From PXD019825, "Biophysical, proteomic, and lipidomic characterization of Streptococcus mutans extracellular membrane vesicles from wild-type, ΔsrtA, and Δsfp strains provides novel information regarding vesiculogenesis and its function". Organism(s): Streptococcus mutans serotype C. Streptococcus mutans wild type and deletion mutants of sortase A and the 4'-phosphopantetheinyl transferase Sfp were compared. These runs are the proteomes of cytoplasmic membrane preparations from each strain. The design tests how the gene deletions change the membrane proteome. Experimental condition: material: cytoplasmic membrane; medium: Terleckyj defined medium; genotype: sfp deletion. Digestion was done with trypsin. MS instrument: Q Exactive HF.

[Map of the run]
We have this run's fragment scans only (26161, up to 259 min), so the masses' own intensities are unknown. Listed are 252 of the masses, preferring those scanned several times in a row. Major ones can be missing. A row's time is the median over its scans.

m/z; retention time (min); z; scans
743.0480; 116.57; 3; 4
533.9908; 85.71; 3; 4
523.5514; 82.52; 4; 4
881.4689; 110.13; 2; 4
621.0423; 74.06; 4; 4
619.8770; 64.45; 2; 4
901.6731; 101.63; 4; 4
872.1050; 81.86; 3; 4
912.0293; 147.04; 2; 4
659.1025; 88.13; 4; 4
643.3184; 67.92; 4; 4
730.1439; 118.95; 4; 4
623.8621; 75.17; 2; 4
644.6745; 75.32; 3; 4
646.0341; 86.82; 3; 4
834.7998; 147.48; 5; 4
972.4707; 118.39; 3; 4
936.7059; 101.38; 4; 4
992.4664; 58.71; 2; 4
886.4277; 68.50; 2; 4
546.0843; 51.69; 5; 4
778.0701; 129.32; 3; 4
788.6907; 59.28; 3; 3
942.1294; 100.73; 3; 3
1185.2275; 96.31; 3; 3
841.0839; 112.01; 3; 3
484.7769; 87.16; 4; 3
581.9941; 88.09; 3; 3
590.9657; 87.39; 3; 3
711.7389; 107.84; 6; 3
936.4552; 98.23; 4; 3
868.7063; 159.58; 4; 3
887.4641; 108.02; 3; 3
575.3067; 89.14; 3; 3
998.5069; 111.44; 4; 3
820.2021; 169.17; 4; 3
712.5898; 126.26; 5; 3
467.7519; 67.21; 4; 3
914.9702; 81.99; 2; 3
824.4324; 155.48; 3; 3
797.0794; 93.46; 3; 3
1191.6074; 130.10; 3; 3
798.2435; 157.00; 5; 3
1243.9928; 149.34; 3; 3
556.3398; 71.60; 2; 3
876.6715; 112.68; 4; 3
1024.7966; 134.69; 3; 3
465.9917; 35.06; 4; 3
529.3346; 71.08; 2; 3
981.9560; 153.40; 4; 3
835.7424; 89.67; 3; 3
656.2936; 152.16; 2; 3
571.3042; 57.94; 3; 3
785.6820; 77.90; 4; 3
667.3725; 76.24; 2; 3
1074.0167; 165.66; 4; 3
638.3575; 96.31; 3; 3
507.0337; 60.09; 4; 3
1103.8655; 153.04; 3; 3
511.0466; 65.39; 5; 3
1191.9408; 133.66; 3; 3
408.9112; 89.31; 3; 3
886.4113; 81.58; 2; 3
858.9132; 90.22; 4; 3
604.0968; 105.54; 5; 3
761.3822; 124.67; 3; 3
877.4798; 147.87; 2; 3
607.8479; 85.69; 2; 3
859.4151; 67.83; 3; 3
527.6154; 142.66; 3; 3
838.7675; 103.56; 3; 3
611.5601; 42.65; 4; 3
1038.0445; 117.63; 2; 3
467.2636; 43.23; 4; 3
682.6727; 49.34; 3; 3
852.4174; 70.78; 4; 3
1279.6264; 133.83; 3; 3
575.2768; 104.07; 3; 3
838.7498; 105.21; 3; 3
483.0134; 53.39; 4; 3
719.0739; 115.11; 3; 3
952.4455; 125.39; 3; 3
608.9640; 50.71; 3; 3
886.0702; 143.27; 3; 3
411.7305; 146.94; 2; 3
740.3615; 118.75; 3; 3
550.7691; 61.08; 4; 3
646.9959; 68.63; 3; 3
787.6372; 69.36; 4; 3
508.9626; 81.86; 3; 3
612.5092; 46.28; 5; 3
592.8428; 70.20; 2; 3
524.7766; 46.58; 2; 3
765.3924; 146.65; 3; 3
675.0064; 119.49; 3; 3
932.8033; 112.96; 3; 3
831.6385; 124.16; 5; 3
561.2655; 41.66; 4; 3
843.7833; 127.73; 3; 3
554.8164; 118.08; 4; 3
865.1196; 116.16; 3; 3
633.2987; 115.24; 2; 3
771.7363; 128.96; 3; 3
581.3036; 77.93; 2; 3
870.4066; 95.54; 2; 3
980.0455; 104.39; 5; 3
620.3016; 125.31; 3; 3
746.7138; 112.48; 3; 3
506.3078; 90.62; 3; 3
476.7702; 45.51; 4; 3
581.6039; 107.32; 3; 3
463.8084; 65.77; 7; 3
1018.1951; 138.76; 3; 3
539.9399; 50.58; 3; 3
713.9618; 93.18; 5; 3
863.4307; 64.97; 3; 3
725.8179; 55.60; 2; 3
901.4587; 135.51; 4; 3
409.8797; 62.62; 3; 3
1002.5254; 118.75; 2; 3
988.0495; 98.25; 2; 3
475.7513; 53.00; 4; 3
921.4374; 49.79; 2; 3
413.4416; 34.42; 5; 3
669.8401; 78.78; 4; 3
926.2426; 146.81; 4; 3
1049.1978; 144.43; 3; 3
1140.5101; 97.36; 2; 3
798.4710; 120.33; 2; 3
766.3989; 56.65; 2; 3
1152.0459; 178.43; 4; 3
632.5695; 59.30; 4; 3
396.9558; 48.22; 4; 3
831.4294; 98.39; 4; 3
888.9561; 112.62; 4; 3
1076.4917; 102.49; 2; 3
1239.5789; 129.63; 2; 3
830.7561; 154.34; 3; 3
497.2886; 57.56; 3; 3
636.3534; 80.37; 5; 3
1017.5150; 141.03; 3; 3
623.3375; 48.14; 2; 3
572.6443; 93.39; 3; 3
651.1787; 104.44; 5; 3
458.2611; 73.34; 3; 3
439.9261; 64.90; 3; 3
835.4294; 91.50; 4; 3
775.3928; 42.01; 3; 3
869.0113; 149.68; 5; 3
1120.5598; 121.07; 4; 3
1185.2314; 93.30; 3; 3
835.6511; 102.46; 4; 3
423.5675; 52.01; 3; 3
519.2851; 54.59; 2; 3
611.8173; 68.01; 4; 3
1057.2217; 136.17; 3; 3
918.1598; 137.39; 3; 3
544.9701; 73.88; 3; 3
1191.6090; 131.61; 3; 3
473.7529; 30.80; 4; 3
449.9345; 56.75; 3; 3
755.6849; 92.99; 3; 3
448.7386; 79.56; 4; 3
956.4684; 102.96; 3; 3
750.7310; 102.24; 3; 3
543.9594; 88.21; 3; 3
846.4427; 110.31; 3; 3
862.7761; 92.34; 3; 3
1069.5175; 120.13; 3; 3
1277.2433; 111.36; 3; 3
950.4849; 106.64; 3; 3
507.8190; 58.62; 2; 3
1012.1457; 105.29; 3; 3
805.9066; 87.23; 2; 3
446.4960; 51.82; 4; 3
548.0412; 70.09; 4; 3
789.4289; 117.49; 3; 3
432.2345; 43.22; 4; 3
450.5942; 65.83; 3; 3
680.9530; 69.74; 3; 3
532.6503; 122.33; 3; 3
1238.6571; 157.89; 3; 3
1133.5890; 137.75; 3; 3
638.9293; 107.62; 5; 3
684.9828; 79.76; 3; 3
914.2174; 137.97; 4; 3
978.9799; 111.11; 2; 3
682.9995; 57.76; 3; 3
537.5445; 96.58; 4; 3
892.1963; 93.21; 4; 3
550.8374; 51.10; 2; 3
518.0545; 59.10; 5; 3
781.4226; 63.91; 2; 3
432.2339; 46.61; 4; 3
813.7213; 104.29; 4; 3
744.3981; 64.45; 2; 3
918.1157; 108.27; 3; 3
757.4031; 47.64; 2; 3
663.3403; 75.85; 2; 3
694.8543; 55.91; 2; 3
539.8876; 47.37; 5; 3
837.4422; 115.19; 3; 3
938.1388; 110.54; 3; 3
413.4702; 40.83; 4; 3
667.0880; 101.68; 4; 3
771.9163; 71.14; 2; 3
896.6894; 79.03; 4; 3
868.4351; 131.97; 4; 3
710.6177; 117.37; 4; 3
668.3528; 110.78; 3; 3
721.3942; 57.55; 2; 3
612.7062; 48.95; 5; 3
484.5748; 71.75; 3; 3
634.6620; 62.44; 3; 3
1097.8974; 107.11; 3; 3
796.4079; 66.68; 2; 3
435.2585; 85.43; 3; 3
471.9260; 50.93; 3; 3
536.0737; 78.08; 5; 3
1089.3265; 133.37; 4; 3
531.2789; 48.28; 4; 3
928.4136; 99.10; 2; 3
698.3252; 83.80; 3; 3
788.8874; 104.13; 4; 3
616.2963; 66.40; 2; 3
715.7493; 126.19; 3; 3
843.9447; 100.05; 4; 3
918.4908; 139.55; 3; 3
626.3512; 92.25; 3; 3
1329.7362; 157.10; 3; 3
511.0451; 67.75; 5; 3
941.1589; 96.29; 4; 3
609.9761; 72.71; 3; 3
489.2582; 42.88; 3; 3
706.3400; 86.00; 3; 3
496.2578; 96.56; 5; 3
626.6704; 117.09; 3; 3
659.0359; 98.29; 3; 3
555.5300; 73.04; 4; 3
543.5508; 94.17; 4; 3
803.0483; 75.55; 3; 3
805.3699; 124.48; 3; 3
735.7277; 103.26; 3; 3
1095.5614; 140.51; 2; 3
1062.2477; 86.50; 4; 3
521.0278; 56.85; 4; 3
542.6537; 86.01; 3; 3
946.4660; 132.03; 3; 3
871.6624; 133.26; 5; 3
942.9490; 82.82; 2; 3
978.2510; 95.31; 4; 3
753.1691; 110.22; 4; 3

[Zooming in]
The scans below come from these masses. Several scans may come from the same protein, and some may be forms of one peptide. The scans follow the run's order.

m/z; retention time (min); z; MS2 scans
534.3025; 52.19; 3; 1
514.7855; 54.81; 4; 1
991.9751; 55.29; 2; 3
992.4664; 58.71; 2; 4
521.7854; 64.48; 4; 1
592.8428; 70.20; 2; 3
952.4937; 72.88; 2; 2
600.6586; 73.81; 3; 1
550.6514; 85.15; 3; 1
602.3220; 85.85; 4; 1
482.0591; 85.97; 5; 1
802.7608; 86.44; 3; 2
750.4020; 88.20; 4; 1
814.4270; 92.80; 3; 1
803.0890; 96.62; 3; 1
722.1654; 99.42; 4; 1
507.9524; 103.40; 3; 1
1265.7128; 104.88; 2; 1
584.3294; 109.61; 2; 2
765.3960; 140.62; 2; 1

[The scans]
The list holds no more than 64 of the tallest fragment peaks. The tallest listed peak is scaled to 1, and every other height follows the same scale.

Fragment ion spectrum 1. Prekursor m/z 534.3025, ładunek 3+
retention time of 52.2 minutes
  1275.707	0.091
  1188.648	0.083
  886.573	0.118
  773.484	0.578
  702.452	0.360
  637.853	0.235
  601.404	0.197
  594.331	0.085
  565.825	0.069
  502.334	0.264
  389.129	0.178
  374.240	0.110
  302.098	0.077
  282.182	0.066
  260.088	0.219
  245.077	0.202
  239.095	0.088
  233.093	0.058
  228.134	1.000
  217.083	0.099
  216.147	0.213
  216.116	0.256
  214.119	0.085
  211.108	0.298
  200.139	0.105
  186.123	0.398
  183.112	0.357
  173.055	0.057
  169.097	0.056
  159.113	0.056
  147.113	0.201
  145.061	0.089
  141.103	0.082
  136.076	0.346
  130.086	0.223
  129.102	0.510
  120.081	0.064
Ions assigned: y_1 = 147.11; y_3 = 374.24; y_4 = 502.33; y_5 = 601.40; y_6 = 702.45; y_7 = 773.48; y_8 = 886.57; y_10++ = 565.83; y_11++ = 594.33; y_12++ = 637.85; b_2 = 228.13; y_1-H2O = 129.10; y_1-NH3 = 130.09; b_2-NH3 = 211.11; a_2 = 200.14; int SG = 145.06; int GD = 173.06; int NV-CO = 186.12; int NV = 214.12; int DE-CO = 217.08; int DE = 245.08; int SGD = 260.09; int GDE = 302.10; int SGDE = 389.13
ID: LNVSGDELATVKNIK (secure, 99%)
From: Lipoprotein (IGS65_008920, A0AAX1K2N1)

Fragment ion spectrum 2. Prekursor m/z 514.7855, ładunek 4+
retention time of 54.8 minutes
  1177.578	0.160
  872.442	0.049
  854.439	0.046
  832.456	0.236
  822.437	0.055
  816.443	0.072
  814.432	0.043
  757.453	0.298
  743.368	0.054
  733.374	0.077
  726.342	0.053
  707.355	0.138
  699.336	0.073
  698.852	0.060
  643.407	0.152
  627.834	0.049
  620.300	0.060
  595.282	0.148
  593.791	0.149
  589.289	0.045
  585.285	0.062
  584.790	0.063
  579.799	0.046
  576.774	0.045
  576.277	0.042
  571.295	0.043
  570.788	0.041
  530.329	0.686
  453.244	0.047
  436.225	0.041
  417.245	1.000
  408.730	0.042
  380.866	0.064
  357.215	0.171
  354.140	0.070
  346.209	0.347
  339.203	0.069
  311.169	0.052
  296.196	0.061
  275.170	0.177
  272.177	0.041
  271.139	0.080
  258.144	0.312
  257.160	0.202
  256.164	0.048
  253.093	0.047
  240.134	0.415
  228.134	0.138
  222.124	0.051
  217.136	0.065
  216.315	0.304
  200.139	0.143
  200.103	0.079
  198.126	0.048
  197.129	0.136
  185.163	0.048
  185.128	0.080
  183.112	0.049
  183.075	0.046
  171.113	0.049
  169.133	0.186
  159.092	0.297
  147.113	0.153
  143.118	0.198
Ions assigned: y_1 = 147.11; y_2 = 275.17; y_3 = 346.21; y_4 = 417.25; y_5 = 530.33; y_6 = 643.41; y_7 = 757.45; b_2 = 258.14; b_3 = 357.22; b_8 = 872.44; b_10++ = 593.79; b_12++ = 707.36; y_5-NH3++ = 257.16; b_2-H2O = 240.13; b_3-H2O = 339.20; b_4-H2O = 453.24; b_7-H2O = 726.34; b_8-H2O = 854.44; b_10-H2O++ = 584.79; b_10-NH3++ = 585.29; b_12-NH3++ = 698.85; int IA = 185.13; int AQ = 200.10; int IN-CO = 200.14; int IN = 228.13; int IAA = 256.16; int AAQ = 271.14; Imm-W = 159.09
ID: EKVNEGSKQWINIIAAQK (secure, 99%)
From: Lipoprotein (IGS65_008920, A0AAX1K2N1)

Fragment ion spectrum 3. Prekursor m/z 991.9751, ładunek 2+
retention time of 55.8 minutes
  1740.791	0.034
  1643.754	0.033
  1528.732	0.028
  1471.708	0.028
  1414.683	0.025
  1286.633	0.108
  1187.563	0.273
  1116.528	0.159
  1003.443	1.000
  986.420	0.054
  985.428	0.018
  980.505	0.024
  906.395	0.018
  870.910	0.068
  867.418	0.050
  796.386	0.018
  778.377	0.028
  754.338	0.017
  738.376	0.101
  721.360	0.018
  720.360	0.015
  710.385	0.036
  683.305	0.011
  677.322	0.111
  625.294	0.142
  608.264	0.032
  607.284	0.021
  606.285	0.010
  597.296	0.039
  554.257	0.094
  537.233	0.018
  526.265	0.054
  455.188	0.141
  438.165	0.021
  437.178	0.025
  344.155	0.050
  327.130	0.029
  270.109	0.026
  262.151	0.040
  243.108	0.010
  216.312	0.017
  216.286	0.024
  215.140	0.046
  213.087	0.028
Ions assigned: y_2 = 262.15; y_5 = 606.29; y_6 = 677.32; y_8 = 906.40; y_9 = 1003.44; y_10 = 1116.53; y_11 = 1187.56; y_12 = 1286.63; y_13 = 1414.68; y_14 = 1471.71; y_15 = 1528.73; y_16 = 1643.75; y_17++ = 870.91; b_8 = 796.39; b_9 = 867.42; b_10 = 980.51; y_9-H2O = 985.43; y_9-NH3 = 986.42; b_8-H2O = 778.38; a_2 = 215.14; int PD = 213.09; int GGQ = 243.11; int PDG = 270.11; int PND = 327.13; int PDGGQ = 455.19; int PDGGQV = 554.26
ID: EIPDGGQVAIPNDATNESR (secure, 99%)
From: Lipoprotein (IGS65_008920, A0AAX1K2N1)

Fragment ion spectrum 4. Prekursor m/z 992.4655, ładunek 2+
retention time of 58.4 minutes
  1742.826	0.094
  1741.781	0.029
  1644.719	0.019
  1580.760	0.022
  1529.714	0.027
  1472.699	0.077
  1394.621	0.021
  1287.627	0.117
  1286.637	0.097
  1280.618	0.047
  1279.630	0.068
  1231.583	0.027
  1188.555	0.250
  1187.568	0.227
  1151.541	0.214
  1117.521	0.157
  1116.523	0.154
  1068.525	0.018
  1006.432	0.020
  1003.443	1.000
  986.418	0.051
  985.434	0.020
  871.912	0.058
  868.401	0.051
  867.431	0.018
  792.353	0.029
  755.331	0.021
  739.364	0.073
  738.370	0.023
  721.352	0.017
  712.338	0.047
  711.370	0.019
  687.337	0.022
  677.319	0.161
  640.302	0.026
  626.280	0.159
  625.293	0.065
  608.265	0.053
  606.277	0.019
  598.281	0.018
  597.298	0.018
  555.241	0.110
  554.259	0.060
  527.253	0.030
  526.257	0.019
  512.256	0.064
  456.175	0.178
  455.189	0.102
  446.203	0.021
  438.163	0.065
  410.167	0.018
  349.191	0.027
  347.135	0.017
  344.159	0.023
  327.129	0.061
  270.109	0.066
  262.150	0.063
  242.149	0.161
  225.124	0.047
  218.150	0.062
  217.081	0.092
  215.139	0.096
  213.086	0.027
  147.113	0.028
Compared with scan 3, the neutral mass is about 0.98 Da heavier. Recurring here: that scan's y_2, y_5, y_6, y_9, y_10, y_11 and y_12. Moved by the same mass: that scan's b_9 to 868.40, y_14 to 1472.70, y_15 to 1529.71, y_16 to 1644.72.
Ions assigned: y_2 = 262.15; y_5 = 606.28; y_6 = 677.32; y_7 = 792.35; y_9 = 1003.44; y_10 = 1116.52; y_11 = 1187.57; y_12 = 1286.64; y_14 = 1472.70; y_15 = 1529.71; y_16 = 1644.72; y_17 = 1741.78; b_9 = 868.40; y_9-H2O = 985.43; y_9-NH3 = 986.42; b_2-H2O = 225.12; a_2 = 215.14; int PD = 213.09; int ES = 217.08; int PDG = 270.11; int PND = 327.13; int PDGGQ[Deamidated]V = 555.24; y_10 iso1 = 1117.52
ID: EIPDGGQ[Deamidated]VAIPNDATNESR (probable, 95%)
From: Lipoprotein (IGS65_008920, A0AAX1K2N1)

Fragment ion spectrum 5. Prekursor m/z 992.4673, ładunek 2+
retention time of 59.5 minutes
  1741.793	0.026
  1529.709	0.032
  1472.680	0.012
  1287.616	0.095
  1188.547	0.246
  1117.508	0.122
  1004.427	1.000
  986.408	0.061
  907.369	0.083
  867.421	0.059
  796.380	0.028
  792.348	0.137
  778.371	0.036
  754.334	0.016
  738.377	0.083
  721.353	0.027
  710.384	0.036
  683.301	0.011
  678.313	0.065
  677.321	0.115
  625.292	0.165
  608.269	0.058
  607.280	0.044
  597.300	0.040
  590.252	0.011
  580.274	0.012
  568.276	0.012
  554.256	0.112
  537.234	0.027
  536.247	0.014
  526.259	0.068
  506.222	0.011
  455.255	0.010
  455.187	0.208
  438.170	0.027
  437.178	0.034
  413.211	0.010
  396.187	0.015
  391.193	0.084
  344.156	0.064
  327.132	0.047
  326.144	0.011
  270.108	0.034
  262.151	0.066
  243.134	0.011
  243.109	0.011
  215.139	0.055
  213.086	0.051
The same precursor as scan 4. A modification may sit on another residue here, which would move the fragments between the two sites. Shared peaks include that scan's y_2, y_6, y_7, y_15 and y_17.
Ions assigned: y_2 = 262.15; y_3 = 391.19; y_6 = 677.32; y_7 = 792.35; y_8 = 907.37; y_9 = 1004.43; y_10 = 1117.51; y_11 = 1188.55; y_12 = 1287.62; y_15 = 1529.71; y_17 = 1741.79; b_2 = 243.13; b_8 = 796.38; b_9 = 867.42; y_9-H2O = 986.41; b_8-H2O = 778.37; a_2 = 215.14; int PD = 213.09; int GGQ = 243.11; int PDG = 270.11; int PDGG = 327.13; int PDGGQ = 455.19; int PDGGQV = 554.26
ID: EIPDGGQVAIPN[Deamidated]DATNESR (probable, 90%); else EIPDGGQVAIPNDATN[Deamidated]ESR (outside chance, 5%)
Positional isomers that this scan does not fully resolve.
From: Lipoprotein (IGS65_008920, A0AAX1K2N1)

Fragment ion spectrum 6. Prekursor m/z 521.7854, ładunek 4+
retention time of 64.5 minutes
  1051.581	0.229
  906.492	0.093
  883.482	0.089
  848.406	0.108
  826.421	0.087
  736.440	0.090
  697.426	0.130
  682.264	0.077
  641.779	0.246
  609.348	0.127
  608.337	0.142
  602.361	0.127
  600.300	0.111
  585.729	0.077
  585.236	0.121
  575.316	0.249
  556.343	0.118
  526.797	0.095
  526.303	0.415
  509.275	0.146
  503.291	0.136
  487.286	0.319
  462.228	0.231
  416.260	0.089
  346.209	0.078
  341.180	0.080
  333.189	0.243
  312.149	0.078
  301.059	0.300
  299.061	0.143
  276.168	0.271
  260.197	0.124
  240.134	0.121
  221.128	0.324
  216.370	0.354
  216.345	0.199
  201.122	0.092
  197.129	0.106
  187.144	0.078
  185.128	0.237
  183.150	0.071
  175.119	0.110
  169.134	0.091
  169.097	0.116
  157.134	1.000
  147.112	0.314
Ions assigned: y_1 = 147.11; y_3 = 346.21; y_4 = 509.28; y_5 = 608.34; y_6 = 736.44; y_9 = 1051.58; y_9++ = 526.30; b_2 = 185.13; a_2 = 157.13
ID: AITFKENLDPAFKVYAQK isolated at M+1 (probable, 85%)
From: Serine hydroxymethyltransferase (glyA, Q8DU67)

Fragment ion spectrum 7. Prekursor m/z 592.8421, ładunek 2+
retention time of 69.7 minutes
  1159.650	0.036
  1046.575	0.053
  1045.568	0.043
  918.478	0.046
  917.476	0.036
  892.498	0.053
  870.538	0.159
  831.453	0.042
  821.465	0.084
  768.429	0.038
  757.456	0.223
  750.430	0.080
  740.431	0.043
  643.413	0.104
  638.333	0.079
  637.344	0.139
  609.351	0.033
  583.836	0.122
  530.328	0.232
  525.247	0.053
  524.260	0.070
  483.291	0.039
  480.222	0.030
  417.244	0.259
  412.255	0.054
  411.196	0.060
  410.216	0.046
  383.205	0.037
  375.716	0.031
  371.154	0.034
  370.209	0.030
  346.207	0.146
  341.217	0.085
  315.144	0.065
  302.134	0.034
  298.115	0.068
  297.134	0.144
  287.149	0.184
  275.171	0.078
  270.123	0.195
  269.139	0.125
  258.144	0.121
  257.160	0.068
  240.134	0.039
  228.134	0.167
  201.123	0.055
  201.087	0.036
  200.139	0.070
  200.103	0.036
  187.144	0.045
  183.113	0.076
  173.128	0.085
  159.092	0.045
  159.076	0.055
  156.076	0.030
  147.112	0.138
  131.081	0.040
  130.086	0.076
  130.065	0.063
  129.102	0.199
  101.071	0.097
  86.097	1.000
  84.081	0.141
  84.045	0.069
Against scan 2, this peptide measures about 871.44 Da lighter. Shared peaks include scan 2's y_1, y_2, y_3, y_4, y_5, y_6 and y_7.
Ions assigned: y_1 = 147.11; y_2 = 275.17; y_3 = 346.21; y_4 = 417.24; y_5 = 530.33; y_6 = 643.41; y_7 = 757.46; y_8 = 870.54; b_2 = 315.14; y_1-H2O = 129.10; y_1-NH3 = 130.09; y_2-H2O = 257.16; y_2-NH3 = 258.14; y_7-NH3 = 740.43; b_2-H2O = 297.13; b_2-NH3 = 298.12; b_3-H2O = 410.22; b_4-H2O = 524.26; b_4-NH3 = 525.25; b_5-H2O = 637.34; b_5-NH3 = 638.33; b_6-H2O = 750.43; b_7-H2O = 821.47; b_8-H2O = 892.50; a_1 = 101.07; a_2 = 287.15; precursor-H2O++ = 583.84; int AQ = 200.10; int IN-CO = 200.14; int IN = 228.13; int INI = 341.22; int NIIA = 412.26; Imm-Q-NH3 = 84.05; Imm-K-NH3 = 84.08; Imm-L/I = 86.10; Imm-W = 159.09
ID: QWINIIAAQK (secure, 99%)
From: Lipoprotein (IGS65_008920, A0AAX1K2N1)

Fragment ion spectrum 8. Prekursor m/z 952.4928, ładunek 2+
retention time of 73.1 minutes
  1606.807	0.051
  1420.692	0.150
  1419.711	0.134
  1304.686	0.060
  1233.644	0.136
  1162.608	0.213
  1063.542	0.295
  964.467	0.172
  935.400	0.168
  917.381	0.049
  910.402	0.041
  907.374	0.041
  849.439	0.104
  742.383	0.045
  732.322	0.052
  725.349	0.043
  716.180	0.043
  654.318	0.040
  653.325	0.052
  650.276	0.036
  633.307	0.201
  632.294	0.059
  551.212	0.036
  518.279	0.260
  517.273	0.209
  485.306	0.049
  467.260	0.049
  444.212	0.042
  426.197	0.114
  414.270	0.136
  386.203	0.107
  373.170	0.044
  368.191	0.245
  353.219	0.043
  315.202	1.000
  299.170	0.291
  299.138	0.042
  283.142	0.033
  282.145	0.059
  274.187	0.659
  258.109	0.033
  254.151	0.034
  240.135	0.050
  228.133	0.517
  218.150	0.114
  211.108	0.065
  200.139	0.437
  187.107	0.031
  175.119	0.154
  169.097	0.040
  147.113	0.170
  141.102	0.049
Ions assigned: y_1 = 147.11; y_2 = 218.15; y_3 = 315.20; y_4 = 414.27; y_5 = 485.31; y_8 = 849.44; y_9 = 964.47; y_10 = 1063.54; y_11 = 1162.61; y_12 = 1233.64; y_13 = 1304.69; y_14 = 1419.71; b_2 = 228.13; b_3 = 299.17; b_4 = 386.20; b_2-NH3 = 211.11; b_3-NH3 = 282.15; b_4-H2O = 368.19; b_5-H2O = 467.26; b_7-H2O = 653.33; b_8-NH3 = 725.35; a_2 = 200.14; int PA-CO = 141.10; int PA = 169.10; int SV = 187.11; int DAA = 258.11; int ASVD = 373.17
ID: NLASVDAAVVN[Deamidated]NSYAVPAK (probable, 95%); else NLASVDAAVVNN[Deamidated]SYAVPAK (outside chance, 5%)
Positional isomers that this scan does not fully resolve.
From: Lipoprotein (IGS65_008920, A0AAX1K2N1)

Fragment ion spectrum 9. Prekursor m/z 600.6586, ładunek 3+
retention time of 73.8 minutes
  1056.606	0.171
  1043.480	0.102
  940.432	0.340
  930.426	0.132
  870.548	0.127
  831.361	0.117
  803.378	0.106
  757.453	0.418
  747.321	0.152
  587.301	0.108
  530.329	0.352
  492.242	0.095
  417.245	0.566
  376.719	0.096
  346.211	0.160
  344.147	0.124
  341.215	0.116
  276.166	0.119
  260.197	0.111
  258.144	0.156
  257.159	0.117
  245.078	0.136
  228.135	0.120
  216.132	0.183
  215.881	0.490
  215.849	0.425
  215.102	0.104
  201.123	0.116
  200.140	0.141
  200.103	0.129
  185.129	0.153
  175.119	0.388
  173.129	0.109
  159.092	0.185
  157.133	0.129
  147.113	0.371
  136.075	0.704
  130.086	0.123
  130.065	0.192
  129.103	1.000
Against scan 2, this peptide measures about 256.16 Da lighter. Recurring here: that scan's y_1, y_3, y_4, y_5 and y_7.
Ions assigned: y_1 = 147.11; y_3 = 346.21; y_4 = 417.25; y_5 = 530.33; y_7 = 757.45; y_8 = 870.55; y_9 = 1056.61; b_2 = 215.10; b_3 = 344.15; b_8 = 930.43; y_1-H2O = 129.10; y_1-NH3 = 130.09; y_2-NH3 = 258.14; y_5-NH3++ = 257.16; int INI = 341.22; Imm-W = 159.09
ID: VN[Deamidated]EGSKQWINIIAAQK (secure, 98%)
From: Lipoprotein (IGS65_008920, A0AAX1K2N1)

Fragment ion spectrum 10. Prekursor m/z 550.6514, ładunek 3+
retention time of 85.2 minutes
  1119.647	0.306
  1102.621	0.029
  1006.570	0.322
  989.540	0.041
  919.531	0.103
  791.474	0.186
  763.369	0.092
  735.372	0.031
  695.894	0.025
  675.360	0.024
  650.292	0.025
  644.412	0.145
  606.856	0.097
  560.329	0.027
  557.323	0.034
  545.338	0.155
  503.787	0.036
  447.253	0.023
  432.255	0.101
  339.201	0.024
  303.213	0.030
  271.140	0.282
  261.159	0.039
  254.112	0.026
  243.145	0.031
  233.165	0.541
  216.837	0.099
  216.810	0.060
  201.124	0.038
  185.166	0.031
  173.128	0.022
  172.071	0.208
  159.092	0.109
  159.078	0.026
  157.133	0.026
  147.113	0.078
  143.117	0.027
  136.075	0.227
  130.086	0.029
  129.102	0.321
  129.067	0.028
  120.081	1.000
Ions assigned: y_1 = 147.11; y_2 = 303.21; y_3 = 432.26; y_4 = 545.34; y_5 = 644.41; y_6 = 791.47; y_7 = 919.53; y_8 = 1006.57; y_8++ = 503.79; y_9 = 1119.65; y_9++ = 560.33; b_2 = 261.16; y_1-H2O = 129.10; y_1-NH3 = 130.09; y_8-NH3 = 989.54; y_9-NH3 = 1102.62; b_2-H2O = 243.15; a_2 = 233.17; int NG = 172.07; int LS-CO = 173.13; int LS = 201.12; int NGV = 271.14; Imm-F = 120.08
ID: FINGVLSQFVLERK (secure, 99%)
From: Transcription antitermination protein NusB (nusB, Q8DSE9)

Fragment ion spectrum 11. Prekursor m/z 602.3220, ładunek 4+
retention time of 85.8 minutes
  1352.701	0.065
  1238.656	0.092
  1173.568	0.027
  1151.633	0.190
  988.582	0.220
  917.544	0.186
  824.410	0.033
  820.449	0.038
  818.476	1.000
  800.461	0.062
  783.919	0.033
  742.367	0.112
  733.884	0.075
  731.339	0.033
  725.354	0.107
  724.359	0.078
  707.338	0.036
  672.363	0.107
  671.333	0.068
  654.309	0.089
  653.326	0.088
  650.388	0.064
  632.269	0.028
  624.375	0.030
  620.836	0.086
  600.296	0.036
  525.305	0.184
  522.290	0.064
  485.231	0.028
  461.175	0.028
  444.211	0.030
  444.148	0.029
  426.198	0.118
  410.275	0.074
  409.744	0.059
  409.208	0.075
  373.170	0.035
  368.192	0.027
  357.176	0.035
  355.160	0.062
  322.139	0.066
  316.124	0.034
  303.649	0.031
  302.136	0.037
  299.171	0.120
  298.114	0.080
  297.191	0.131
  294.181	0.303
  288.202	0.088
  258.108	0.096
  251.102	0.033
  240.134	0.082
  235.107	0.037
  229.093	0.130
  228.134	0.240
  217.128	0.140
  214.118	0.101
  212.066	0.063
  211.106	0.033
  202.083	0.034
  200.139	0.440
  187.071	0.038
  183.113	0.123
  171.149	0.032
Ions assigned: y_2 = 294.18; y_3 = 409.21; y_4 = 522.29; y_5 = 650.39; y_7 = 818.48; y_7++ = 409.74; y_8 = 917.54; y_9 = 988.58; y_10 = 1151.63; y_13++ = 733.88; b_2 = 228.13; b_3 = 299.17; b_6 = 600.30; b_7 = 671.33; b_8 = 742.37; y_7-H2O = 800.46; b_2-NH3 = 211.11; b_4-H2O = 368.19; b_7-H2O = 653.33; b_7-NH3 = 654.31; b_8-H2O = 724.36; b_8-NH3 = 725.35; b_9-NH3 = 824.41; a_2 = 200.14; int DA = 187.07; int NS = 202.08; int VN = 214.12; int NN = 229.09; int YA = 235.11; int SY = 251.10; int DAA = 258.11; int PAK = 297.19; int NNS-H2O = 298.11; int SVD = 302.14; int NNS = 316.12; int SYA = 322.14; int VDAA = 357.18; int ASVD = 373.17; int PAKI = 410.28; int PAKID = 525.31
ID: NLASVDAAVVNNSYAVPAKIDFK (secure, 99%)
From: Lipoprotein (IGS65_008920, A0AAX1K2N1)

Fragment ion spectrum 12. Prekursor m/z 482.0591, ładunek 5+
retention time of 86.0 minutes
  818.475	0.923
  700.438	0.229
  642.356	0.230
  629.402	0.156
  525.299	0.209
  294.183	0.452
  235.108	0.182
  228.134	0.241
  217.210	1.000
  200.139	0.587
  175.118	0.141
The same neutral mass as scan 11, in a different charge state and at about the same time. Shared peaks include scan 11's b_2, y_2 and y_7.
Ions assigned: y_2 = 294.18; y_7 = 818.48; b_2 = 228.13; a_2 = 200.14; int YA = 235.11
ID: NLASVDAAVVNNSYAVPAKIDFK (uncertain, 60%)
From: Lipoprotein (IGS65_008920, A0AAX1K2N1), if the peptide is right

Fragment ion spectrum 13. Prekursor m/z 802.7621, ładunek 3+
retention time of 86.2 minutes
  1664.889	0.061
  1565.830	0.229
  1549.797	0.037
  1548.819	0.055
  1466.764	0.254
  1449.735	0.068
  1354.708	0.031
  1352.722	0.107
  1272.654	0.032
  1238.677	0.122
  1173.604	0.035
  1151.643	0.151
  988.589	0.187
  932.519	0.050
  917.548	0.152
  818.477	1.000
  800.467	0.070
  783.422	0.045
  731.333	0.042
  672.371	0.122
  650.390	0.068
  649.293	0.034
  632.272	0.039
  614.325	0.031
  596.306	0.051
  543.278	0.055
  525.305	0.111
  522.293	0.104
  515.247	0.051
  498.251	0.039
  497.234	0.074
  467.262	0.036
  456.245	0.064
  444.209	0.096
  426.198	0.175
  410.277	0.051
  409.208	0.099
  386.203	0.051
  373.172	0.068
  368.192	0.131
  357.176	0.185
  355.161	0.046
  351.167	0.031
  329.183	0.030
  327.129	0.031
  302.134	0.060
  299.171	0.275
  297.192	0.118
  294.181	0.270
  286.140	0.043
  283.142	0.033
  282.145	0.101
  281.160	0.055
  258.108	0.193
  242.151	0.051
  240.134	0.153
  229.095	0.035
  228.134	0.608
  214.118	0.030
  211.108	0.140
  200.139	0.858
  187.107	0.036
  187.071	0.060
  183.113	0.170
Same neutral mass as scan 11, in a different charge state and at about the same time. Shared peaks include that scan's y_2, y_3, y_4, y_5, y_7, y_8, y_9 and y_10.
Ions assigned: y_2 = 294.18; y_3 = 409.21; y_4 = 522.29; y_5 = 650.39; y_7 = 818.48; y_8 = 917.55; y_9 = 988.59; y_10 = 1151.64; y_11 = 1238.68; y_12 = 1352.72; y_13 = 1466.76; y_14 = 1565.83; y_14++ = 783.42; y_15 = 1664.89; b_2 = 228.13; b_3 = 299.17; b_4 = 386.20; y_7-H2O = 800.47; y_13-NH3 = 1449.74; b_2-NH3 = 211.11; b_3-H2O = 281.16; b_3-NH3 = 282.15; b_4-H2O = 368.19; b_5-H2O = 467.26; a_2 = 200.14; int DA = 187.07; int SV = 187.11; int VN = 214.12; int NN = 229.10; int AAV = 242.15; int DAA = 258.11; int VDA = 286.14; int PAK = 297.19; int SVD = 302.13; int VDAA = 357.18; int ASVD = 373.17; int PAKI = 410.28; int PAKID = 525.31; int PAKIDF = 672.37
ID: NLASVDAAVVNNSYAVPAKIDFK (secure, 99%)
From: Lipoprotein (IGS65_008920, A0AAX1K2N1)

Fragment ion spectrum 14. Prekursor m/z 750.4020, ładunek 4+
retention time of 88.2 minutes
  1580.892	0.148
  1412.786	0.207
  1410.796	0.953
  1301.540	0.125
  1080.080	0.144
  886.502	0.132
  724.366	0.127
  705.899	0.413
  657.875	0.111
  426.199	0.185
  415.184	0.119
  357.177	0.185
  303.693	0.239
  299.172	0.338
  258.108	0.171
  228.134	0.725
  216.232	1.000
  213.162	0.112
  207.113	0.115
Against scan 13, the neutral mass is about 592.31 Da heavier. Recurring here: scan 13's b_2 and b_3. Moved by the same mass: that scan's y_2 to 886.50 (y_7 here), y_7 to 1410.80 (y_12 here), y_9 to 1580.89 (y_14 here).
Ions assigned: y_7 = 886.50; y_12 = 1410.80; y_12++ = 705.90; y_14 = 1580.89; b_2 = 228.13; b_3 = 299.17; b_8-H2O = 724.37; int DAA = 258.11; int VDAA = 357.18
ID: NLASVDAAVVNNSYAVPAKIDFKTSLYK (uncertain, 60%)
From: Lipoprotein (IGS65_008920, A0AAX1K2N1), if the peptide is right

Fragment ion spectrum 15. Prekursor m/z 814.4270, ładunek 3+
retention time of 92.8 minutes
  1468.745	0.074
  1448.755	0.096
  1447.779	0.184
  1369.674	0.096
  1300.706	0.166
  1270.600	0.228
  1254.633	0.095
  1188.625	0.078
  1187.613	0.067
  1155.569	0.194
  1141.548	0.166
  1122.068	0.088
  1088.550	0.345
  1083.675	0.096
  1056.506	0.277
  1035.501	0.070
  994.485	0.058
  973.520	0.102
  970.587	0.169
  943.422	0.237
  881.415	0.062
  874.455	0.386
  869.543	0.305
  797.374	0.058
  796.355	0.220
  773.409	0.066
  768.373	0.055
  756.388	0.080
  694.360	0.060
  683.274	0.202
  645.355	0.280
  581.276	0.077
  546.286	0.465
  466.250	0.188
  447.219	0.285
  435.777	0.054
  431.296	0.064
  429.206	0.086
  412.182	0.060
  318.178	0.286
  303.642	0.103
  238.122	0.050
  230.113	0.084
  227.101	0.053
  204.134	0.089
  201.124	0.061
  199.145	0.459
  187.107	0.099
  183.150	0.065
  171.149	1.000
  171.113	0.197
Ions assigned: y_2 = 204.13; y_3 = 318.18; y_4 = 447.22; y_5 = 546.29; y_6 = 645.36; y_7 = 773.41; y_8 = 874.46; y_9 = 973.52; y_10 = 1088.55; y_11 = 1187.61; y_12 = 1300.71; y_13 = 1447.78; y_21++ = 1122.07; b_2 = 199.15; b_9 = 881.42; b_10 = 994.49; b_11 = 1141.55; b_12 = 1254.63; b_14 = 1468.75; y_2-NH3 = 187.11; y_4-H2O = 429.21; y_7-NH3 = 756.39; a_2 = 171.15; int VT = 201.12; int TQ = 230.11; y_11 iso1 = 1188.63
ID: VVSGASENHLFLVDVTQVVENGK (secure, 99%)
From: Serine hydroxymethyltransferase (glyA, Q8DU67)

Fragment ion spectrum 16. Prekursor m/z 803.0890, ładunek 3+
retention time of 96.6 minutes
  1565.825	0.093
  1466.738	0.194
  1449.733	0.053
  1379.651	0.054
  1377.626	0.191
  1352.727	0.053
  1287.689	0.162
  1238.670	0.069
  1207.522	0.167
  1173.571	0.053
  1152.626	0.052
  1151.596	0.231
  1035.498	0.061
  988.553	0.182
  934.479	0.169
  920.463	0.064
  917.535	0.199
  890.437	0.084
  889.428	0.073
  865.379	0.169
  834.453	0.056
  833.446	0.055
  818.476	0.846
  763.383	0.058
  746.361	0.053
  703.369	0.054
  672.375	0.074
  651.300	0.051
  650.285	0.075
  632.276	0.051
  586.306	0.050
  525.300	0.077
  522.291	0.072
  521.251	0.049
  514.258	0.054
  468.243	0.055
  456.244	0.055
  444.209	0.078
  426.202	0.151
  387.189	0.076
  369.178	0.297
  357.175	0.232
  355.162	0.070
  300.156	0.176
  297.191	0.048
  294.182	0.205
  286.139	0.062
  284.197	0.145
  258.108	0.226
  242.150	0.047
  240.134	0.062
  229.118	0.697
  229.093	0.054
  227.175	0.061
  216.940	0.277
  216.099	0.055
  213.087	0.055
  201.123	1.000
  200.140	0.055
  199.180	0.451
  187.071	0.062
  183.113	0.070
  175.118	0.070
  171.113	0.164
Relative to scan 13, this peptide measures about 0.98 Da heavier. Recurring here: that scan's y_2, y_4, y_7, y_8, y_11, y_12, y_13 and y_14. Shifted by that mass: that scan's b_2 to 229.12, b_3 to 300.16, b_4 to 387.19.
Ions assigned: y_2 = 294.18; y_4 = 522.29; y_7 = 818.48; y_8 = 917.54; y_11 = 1238.67; y_12 = 1352.73; y_13 = 1466.74; y_14 = 1565.83; y_20+++ = 703.37; b_2 = 229.12; b_3 = 300.16; b_4 = 387.19; y_13-NH3 = 1449.73; b_4-H2O = 369.18; b_5-H2O = 468.24; b_19-H2O++ = 934.48; a_2 = 201.12; int AV = 171.11; int DA = 187.07; int AK = 200.14; int NN = 229.09; int AAV = 242.15; int DAA = 258.11; int VDA = 286.14; int PAK = 297.19; int VDAA = 357.18; int PAKID = 525.30; int PAKIDF = 672.38
ID: N[Deamidated]LASVDAAVVNNSYAVPAKIDFK (probable, 95%)
From: Lipoprotein (IGS65_008920, A0AAX1K2N1)

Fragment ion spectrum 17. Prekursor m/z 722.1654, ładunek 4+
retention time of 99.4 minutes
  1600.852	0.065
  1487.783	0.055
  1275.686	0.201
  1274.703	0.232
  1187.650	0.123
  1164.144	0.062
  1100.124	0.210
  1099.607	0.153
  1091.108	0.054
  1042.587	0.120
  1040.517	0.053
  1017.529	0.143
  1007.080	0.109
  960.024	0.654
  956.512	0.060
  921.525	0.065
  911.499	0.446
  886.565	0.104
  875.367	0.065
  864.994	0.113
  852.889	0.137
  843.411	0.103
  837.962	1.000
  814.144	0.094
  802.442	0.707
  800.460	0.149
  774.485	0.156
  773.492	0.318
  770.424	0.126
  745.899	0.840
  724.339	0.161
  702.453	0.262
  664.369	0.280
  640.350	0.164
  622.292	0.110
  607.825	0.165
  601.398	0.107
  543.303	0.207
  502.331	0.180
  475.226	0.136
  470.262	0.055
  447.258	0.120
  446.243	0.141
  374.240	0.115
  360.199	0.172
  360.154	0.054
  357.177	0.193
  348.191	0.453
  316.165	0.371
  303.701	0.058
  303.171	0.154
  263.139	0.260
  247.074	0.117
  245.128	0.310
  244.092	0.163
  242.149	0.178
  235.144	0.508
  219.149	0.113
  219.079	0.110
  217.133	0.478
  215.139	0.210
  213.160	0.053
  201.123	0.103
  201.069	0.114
Compared with scan 1, this peptide measures about 1284.75 Da heavier. The peaks in common include scan 1's y_3, y_4, y_5, y_6, y_7 and y_8.
Ions assigned: y_3 = 374.24; y_4 = 502.33; y_5 = 601.40; y_6 = 702.45; y_7 = 773.49; y_8 = 886.57; y_11 = 1187.65; y_12 = 1274.70; y_14 = 1487.78; y_15 = 1600.85; y_16++ = 864.99; y_17++ = 921.53; y_21++ = 1099.61; b_3 = 348.19; b_4 = 447.26; y_21-NH3++ = 1091.11
ID: ALYVLQDAGLIKLNVSGDELATVKNIK (secure, 99%)
From: Lipoprotein (IGS65_008920, A0AAX1K2N1)

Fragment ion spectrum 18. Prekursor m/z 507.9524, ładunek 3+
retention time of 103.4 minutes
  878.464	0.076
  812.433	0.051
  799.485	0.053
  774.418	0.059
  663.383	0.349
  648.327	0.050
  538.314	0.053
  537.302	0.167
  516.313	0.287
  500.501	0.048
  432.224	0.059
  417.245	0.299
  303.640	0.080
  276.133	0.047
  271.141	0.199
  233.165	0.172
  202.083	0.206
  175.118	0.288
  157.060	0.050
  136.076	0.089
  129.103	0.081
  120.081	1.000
Compared with scan 10, the neutral mass is about 128.10 Da lighter. Shifted by that mass: that scan's y_2 to 175.12 (y_1 here), y_4 to 417.25 (y_3 here), y_5 to 516.31 (y_4 here), y_6 to 663.38 (y_5 here), y_8 to 878.46 (y_7 here).
Ions assigned: y_1 = 175.12; y_3 = 417.25; y_4 = 516.31; y_5 = 663.38; y_7 = 878.46; b_4 = 432.22; y_6-NH3 = 774.42; y_9-NH3++ = 537.30; a_2 = 233.17; int NGV = 271.14; int QF = 276.13; Imm-F = 120.08
ID: FINGVLSQFVLER (secure, 99%)
From: Transcription antitermination protein NusB (nusB, Q8DSE9)

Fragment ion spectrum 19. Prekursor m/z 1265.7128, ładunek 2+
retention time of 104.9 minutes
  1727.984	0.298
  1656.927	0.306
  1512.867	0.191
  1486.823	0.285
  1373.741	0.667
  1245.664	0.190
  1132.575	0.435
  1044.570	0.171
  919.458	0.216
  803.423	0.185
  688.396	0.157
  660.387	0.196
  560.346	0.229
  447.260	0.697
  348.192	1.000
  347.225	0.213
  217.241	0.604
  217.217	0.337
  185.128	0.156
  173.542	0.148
Against scan 17, this peptide measures about 355.22 Da lighter. Recurring here: that scan's b_3 and b_4. Shifted by that mass: scan 17's y_6 to 347.23 (y_3 here), y_14 to 1132.58 (y_11 here).
Ions assigned: y_3 = 347.23; y_6 = 660.39; y_9 = 919.46; y_11 = 1132.58; y_12 = 1245.66; y_13 = 1373.74; y_14 = 1486.82; y_16 = 1656.93; y_17 = 1727.98; b_2 = 185.13; b_3 = 348.19; b_4 = 447.26; b_5 = 560.35; b_6 = 688.40; b_7 = 803.42; b_10 = 1044.57; b_14 = 1512.87
ID: ALYVLQDAGLIKLNVSGDELATVK (secure, 99%)
From: Lipoprotein (IGS65_008920, A0AAX1K2N1)

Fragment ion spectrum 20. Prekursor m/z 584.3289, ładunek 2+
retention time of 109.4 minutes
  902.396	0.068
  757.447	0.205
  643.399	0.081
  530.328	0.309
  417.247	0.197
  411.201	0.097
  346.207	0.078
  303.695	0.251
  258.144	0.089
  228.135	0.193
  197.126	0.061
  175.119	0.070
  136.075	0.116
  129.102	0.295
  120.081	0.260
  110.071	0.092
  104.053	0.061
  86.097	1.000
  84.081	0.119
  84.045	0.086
Compared with scan 7, the neutral mass is about 17.03 Da lighter. The peaks in common include scan 7's y_3, y_4, y_5 and y_7.
Ions assigned: y_3 = 346.21; y_4 = 417.25; y_5 = 530.33; y_7 = 757.45; b_3 = 411.20; y_1-H2O = 129.10; y_2-NH3 = 258.14; a_1 = 84.05; int IN = 228.14; Imm-K-NH3 = 84.08; Imm-L/I = 86.10
ID: [Gln->pyro-Glu]-QWINIIAAQK (probable, 90%)
From: Lipoprotein (IGS65_008920, A0AAX1K2N1)

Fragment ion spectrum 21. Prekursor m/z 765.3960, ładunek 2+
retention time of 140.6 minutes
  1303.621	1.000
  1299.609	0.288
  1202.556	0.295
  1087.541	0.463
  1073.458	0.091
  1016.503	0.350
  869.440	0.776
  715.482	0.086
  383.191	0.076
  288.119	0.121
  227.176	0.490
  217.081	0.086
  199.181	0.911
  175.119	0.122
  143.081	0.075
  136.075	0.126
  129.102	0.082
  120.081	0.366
Ions assigned: y_7 = 869.44; y_8 = 1016.50; y_9 = 1087.54; y_10 = 1202.56; y_11 = 1303.62; b_2 = 227.18; b_11 = 1299.61; a_2 = 199.18; int TD = 217.08; int TDA = 288.12; Imm-F = 120.08; Imm-Y = 136.08
ID: LLTDAFPLYENLV plus a sodium ion in place of a proton (+21.982 Da), site not determined (probable, 90%)
From: Serine hydroxymethyltransferase (glyA, Q8DU67)

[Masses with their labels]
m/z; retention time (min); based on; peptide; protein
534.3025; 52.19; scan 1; LNVSGDELATVKNIK; Lipoprotein (A0AAX1K2N1)
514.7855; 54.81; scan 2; EKVNEGSKQWINIIAAQK; Lipoprotein (A0AAX1K2N1)
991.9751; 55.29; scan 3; EIPDGGQVAIPNDATNESR; Lipoprotein (A0AAX1K2N1)
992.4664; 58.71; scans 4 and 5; EIPDGGQ[Deamidated]VAIPNDATNESR; Lipoprotein (A0AAX1K2N1)
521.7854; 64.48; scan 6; AITFKENLDPAFKVYAQK isolated at M+1; glyA
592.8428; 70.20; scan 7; QWINIIAAQK; Lipoprotein (A0AAX1K2N1)
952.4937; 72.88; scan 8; NLASVDAAVVN[Deamidated]NSYAVPAK (site uncertain); Lipoprotein (A0AAX1K2N1)
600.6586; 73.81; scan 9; VN[Deamidated]EGSKQWINIIAAQK; Lipoprotein (A0AAX1K2N1)
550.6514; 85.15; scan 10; FINGVLSQFVLERK; nusB
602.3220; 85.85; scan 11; NLASVDAAVVNNSYAVPAKIDFK; Lipoprotein (A0AAX1K2N1)
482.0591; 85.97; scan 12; NLASVDAAVVNNSYAVPAKIDFK (uncertain); Lipoprotein (A0AAX1K2N1), if the peptide is right
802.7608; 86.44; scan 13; NLASVDAAVVNNSYAVPAKIDFK; Lipoprotein (A0AAX1K2N1)
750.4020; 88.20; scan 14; NLASVDAAVVNNSYAVPAKIDFKTSLYK (uncertain); Lipoprotein (A0AAX1K2N1), if the peptide is right
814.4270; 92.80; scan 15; VVSGASENHLFLVDVTQVVENGK; glyA
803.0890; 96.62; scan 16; N[Deamidated]LASVDAAVVNNSYAVPAKIDFK; Lipoprotein (A0AAX1K2N1)
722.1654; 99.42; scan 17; ALYVLQDAGLIKLNVSGDELATVKNIK; Lipoprotein (A0AAX1K2N1)
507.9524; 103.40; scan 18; FINGVLSQFVLER; nusB
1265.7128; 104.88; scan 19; ALYVLQDAGLIKLNVSGDELATVK; Lipoprotein (A0AAX1K2N1)
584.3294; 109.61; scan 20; [Gln->pyro-Glu]-QWINIIAAQK; Lipoprotein (A0AAX1K2N1)
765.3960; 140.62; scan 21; LLTDAFPLYENLV + a sodium ion in place of a proton (+21.982 Da) (site open); glyA

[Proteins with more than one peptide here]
- Scans 1, 2, 3, 4, 5, 7, 8, 9, 11, 13, 16, 17, 19 and 20: 9 peptides of Lipoprotein (IGS65_008920, A0AAX1K2N1). These scans cover residues 132-177, 196-218 and 224-241 of its 280 residues. Scans 12 and 14 may belong here too.
- Scans 6, 15 and 21: 3 peptides of Serine hydroxymethyltransferase (glyA, Q8DU67). These scans cover residues 272-289, 309-331 and 408-420 of its 420 residues.
- Scans 10 and 18: 2 peptides of Transcription antitermination protein NusB (nusB, Q8DSE9). These scans cover residues 129-142 of its 142 residues.